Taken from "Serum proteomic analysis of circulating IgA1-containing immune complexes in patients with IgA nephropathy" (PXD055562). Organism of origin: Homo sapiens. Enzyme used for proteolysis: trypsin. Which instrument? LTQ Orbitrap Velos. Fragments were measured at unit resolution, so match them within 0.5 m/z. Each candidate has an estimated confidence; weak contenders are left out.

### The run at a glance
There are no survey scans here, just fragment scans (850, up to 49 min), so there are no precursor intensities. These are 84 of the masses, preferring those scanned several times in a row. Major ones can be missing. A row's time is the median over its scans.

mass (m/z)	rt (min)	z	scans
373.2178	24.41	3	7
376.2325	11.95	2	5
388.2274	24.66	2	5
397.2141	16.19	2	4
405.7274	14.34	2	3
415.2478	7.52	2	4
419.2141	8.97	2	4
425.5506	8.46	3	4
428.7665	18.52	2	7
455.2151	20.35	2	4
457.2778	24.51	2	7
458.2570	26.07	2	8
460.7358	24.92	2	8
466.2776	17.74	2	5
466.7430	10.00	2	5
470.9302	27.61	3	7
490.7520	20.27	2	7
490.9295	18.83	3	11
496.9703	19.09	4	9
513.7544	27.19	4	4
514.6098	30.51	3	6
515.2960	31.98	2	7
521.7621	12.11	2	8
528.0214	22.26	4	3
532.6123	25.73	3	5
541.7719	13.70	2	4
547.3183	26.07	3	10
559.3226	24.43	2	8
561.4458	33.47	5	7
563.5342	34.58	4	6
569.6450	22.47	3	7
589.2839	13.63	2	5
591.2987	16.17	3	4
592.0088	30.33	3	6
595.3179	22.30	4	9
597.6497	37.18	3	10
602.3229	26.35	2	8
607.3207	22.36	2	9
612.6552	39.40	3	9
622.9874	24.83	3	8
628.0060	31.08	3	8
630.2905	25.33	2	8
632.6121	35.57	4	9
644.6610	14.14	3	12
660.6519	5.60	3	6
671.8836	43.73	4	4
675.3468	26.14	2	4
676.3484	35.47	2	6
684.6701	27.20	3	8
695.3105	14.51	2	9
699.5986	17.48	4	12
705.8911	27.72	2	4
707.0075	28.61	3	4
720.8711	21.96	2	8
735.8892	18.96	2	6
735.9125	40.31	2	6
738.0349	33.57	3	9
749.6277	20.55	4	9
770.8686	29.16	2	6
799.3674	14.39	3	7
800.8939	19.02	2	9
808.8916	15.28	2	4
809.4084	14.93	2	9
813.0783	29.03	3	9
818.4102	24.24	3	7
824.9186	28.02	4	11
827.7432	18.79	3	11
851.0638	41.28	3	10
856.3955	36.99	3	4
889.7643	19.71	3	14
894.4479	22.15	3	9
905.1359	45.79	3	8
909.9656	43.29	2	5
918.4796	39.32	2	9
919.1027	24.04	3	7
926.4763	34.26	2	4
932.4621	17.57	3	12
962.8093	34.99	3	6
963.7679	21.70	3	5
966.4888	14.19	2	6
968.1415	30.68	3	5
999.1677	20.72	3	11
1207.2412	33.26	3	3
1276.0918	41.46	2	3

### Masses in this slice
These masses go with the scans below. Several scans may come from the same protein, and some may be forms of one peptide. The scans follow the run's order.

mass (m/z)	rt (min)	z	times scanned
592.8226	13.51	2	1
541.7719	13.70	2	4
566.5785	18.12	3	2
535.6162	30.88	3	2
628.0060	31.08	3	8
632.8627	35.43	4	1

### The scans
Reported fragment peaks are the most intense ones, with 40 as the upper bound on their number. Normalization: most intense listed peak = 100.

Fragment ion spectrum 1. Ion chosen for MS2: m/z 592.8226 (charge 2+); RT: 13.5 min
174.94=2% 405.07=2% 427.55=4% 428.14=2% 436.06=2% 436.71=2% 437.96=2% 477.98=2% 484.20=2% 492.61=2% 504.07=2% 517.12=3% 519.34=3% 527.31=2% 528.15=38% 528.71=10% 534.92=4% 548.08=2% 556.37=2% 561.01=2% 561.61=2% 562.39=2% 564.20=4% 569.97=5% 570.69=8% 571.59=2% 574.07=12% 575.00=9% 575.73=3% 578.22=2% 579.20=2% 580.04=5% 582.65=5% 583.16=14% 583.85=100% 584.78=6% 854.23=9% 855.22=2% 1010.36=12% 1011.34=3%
Fragment matches: 174.94 [y1] | 405.07 [y3] | 504.07 [y4] | 528.15 [y9++] | 1010.36 [b9] | 854.23 [y7-NH3] | 519.34 [y9-H2O++] | 583.85 [parent-H2O++] | 855.22 [y7-NH3 M+1] | 1011.34 [b9 M+1]
Interpretation: EALPNRVTER (98%)
Source protein: Immunoglobulin heavy constant mu (IGHM, P01871) (or a close relative)

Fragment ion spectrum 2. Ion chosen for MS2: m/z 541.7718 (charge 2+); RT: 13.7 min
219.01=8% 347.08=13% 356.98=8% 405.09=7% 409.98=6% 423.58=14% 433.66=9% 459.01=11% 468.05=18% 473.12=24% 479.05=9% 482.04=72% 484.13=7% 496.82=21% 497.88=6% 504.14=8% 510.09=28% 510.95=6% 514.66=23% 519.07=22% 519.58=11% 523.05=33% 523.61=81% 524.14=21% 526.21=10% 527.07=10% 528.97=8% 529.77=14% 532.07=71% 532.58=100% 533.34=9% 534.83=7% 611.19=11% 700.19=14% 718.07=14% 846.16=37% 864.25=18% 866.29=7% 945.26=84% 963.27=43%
Fragment matches: 219.01 [y2] | 347.08 [y3] | 510.09 [y4] | 611.19 [y5] | 405.09 [y7++] | 866.29 [y8] | 433.66 [y8++] | 864.25 [b8] | 963.27 [b9] | 482.04 [b9++] | 718.07 [b7-H2O] | 846.16 [b8-H2O] | 945.26 [b9-H2O] | 532.58 [parent-H2O++] | 510.95 [y4 M+1]
Interpretation: ESGPTTYKVT (99%)
Source protein: Immunoglobulin heavy constant mu (IGHM, P01871) (or a close relative)

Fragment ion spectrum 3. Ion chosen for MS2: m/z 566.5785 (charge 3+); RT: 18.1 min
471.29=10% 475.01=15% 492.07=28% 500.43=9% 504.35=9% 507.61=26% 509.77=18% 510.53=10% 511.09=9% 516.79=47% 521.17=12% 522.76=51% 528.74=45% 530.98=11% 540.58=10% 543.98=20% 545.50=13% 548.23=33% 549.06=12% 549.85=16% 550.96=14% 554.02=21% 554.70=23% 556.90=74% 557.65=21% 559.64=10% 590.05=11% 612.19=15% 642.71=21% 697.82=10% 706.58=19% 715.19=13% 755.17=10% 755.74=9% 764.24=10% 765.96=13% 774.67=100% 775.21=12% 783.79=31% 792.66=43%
Fragment matches: 475.01 [y4] | 590.05 [y5] | 549.85 [y9++] | 642.71 [y10++] | 764.24 [y12++] | 792.66 [y13++] | 715.19 [b6] | 774.67 [b13++]
Interpretation: IGDQWDKQHDMGHM (99%)
Source protein: Fibronectin (FN1, P02751)

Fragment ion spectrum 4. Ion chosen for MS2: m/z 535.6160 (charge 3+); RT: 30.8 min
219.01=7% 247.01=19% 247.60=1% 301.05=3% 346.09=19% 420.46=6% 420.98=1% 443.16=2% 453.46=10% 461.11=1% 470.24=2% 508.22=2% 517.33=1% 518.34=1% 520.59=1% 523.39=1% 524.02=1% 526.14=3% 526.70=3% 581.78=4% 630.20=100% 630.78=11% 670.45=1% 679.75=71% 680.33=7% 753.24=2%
Fragment matches: 630.20 [y11++] | 420.46 [y11+++] | 679.75 [y12++] | 453.46 [y12+++] | 247.01 [b2] | 346.09 [b3] | 219.01 [a2]
Interpretation: VFVPPRDGFFGNPR (90%)
Source protein: Immunoglobulin heavy constant mu (IGHM, P01871) (or a close relative)

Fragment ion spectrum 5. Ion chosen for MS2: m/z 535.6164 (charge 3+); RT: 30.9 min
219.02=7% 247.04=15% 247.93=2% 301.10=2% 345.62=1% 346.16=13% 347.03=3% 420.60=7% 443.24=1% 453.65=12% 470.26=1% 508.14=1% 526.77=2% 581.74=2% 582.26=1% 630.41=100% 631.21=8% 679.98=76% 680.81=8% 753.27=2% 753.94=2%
The same precursor as scan 4 and at about the same time. Shared peaks include scan 4's b2, b3, y11++, y11+++, y12++ and y12+++.
Fragment matches: 630.41 [y11++] | 420.60 [y11+++] | 679.98 [y12++] | 453.65 [y12+++] | 247.04 [b2] | 346.16 [b3] | 219.02 [a2]
Interpretation: VFVPPRDGFFGNPR (90%)
Source protein: Immunoglobulin heavy constant mu (IGHM, P01871) (or a close relative)

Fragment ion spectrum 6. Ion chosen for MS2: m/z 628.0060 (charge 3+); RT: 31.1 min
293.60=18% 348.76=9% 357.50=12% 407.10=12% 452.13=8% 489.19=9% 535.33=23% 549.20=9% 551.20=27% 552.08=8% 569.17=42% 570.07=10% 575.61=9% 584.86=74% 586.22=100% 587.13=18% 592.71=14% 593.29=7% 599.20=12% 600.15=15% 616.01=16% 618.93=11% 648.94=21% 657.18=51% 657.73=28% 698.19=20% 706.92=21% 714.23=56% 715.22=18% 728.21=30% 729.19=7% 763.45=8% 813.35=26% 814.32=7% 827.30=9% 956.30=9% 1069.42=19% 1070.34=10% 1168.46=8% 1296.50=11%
Fragment matches: 569.17 [y5] | 706.92 [y12++] | 763.45 [y13++] | 827.30 [y14++] | 599.20 [b5] | 593.29 [b10++] | 657.18 [b11++] | 551.20 [y5-H2O] | 452.13 [b4-H2O] | 552.08 [y5-H2O M+1] | 570.07 [y5 M+1]
Interpretation: DIKLENLMLDKDGHIK (50%)
Source protein: RAC-beta serine/threonine-protein kinase (AKT2, P31751) (or a close relative), if the peptide is right

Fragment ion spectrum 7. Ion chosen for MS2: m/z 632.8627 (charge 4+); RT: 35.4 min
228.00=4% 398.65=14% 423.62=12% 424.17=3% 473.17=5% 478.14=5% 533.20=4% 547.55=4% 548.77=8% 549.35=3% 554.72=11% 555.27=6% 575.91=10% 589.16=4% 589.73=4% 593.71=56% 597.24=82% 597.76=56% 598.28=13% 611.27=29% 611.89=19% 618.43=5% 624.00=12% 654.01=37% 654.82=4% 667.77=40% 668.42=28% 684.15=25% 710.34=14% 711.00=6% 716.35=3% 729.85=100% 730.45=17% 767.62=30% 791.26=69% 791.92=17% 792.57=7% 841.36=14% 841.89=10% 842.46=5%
Fragment matches: 611.27 [y12++] | 710.34 [y14++] | 767.62 [y15++] | 668.42 [y6-NH3] | 730.45 [b14-H2O++]
Interpretation: LQKTPILNSNPTIGGLPVSHSKAR (60%)
Source protein: Casein kinase II subunit alpha'-interacting protein (CSNK2A2IP, A0A1B0GTH6), if the peptide is right

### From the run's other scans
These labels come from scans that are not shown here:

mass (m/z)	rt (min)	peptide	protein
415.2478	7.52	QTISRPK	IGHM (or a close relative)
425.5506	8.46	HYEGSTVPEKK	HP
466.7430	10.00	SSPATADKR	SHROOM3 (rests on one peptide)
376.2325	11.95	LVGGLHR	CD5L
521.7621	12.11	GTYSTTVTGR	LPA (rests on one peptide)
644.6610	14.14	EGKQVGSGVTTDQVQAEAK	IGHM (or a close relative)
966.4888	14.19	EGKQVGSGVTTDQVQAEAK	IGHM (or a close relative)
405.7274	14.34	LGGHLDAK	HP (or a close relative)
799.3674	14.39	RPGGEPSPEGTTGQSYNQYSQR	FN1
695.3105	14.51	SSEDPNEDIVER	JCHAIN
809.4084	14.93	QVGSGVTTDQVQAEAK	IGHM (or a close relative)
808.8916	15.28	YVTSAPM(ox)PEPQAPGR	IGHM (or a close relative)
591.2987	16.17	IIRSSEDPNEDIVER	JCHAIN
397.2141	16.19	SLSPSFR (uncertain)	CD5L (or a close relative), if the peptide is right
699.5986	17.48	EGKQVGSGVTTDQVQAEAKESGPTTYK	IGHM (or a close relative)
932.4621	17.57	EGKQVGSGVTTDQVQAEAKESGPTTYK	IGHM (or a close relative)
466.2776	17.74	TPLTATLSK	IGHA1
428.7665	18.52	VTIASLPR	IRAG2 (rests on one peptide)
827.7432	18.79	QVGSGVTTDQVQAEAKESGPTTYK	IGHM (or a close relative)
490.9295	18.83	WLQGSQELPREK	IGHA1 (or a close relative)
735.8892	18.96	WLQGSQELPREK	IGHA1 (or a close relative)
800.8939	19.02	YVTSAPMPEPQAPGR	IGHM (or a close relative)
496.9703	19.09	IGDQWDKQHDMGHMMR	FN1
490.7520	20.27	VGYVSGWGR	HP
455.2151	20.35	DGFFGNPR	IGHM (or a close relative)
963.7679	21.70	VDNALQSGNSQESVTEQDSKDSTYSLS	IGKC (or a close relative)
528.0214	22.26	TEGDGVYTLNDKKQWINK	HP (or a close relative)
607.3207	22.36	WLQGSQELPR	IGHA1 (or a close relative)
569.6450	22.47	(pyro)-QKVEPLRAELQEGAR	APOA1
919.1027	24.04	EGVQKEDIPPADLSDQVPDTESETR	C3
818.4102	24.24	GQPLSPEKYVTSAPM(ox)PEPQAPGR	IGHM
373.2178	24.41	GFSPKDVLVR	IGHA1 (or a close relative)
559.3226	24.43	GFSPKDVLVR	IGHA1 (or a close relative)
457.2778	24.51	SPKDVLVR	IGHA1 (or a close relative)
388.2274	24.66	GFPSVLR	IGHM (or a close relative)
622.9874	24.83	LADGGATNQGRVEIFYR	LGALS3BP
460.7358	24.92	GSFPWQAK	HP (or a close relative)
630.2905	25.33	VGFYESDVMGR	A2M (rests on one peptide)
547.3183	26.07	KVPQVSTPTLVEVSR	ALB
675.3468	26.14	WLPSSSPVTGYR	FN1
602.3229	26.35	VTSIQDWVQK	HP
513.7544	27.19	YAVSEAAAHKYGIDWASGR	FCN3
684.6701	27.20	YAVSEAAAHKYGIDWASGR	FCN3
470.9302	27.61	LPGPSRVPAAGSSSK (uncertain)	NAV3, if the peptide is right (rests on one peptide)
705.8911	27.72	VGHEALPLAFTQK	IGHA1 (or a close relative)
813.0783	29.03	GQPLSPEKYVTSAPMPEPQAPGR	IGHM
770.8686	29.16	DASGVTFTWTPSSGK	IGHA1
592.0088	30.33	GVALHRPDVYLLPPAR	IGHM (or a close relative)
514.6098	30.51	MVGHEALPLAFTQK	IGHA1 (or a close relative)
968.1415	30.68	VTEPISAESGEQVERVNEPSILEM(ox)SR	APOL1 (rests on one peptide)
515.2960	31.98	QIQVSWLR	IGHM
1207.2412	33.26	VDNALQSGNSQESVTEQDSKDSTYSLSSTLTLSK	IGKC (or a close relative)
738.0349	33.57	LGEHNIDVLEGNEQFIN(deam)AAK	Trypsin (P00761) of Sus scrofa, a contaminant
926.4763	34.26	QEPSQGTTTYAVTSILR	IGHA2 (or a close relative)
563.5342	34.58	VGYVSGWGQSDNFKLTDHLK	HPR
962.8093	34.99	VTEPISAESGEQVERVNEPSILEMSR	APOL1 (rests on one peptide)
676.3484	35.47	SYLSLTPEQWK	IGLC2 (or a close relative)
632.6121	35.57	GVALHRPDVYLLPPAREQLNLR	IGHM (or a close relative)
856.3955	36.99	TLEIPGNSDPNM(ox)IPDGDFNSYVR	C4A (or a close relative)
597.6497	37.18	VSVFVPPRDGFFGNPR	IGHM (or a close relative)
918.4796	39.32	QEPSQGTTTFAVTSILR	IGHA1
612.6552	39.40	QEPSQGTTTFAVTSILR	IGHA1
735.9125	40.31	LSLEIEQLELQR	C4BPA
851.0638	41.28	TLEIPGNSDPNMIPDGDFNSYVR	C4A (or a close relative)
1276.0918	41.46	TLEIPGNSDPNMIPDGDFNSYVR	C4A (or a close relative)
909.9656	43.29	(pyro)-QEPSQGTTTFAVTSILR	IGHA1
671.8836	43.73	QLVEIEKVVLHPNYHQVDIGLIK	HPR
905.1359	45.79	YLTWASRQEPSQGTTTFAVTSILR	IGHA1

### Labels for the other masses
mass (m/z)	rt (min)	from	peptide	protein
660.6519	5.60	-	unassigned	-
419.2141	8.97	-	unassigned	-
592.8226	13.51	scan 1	EALPNRVTER	IGHM (or a close relative)
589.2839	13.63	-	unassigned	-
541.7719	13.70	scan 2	ESGPTTYKVT	IGHM (or a close relative)
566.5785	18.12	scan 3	IGDQWDKQHDMGHM	FN1
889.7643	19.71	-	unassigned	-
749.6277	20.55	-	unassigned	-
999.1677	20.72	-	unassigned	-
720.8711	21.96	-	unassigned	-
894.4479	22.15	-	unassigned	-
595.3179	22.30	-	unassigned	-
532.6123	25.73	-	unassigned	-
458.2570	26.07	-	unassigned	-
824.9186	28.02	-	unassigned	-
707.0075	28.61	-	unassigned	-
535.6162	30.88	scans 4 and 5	VFVPPRDGFFGNPR	IGHM (or a close relative)
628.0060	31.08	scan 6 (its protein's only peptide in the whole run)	DIKLENLMLDKDGHIK (uncertain)	AKT2 (or a close relative), if the peptide is right (rests on one peptide)
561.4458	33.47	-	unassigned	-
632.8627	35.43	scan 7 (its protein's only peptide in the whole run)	LQKTPILNSNPTIGGLPVSHSKAR (uncertain)	CSNK2A2IP, if the peptide is right (rests on one peptide)

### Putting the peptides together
- Scans 1, 2, 4 and 5: 3 peptides of Immunoglobulin heavy constant mu (IGHM, P01871). These scans cover residues 115-128, 170-179 and 418-427 of its 474 residues. Each could also come from a close relative.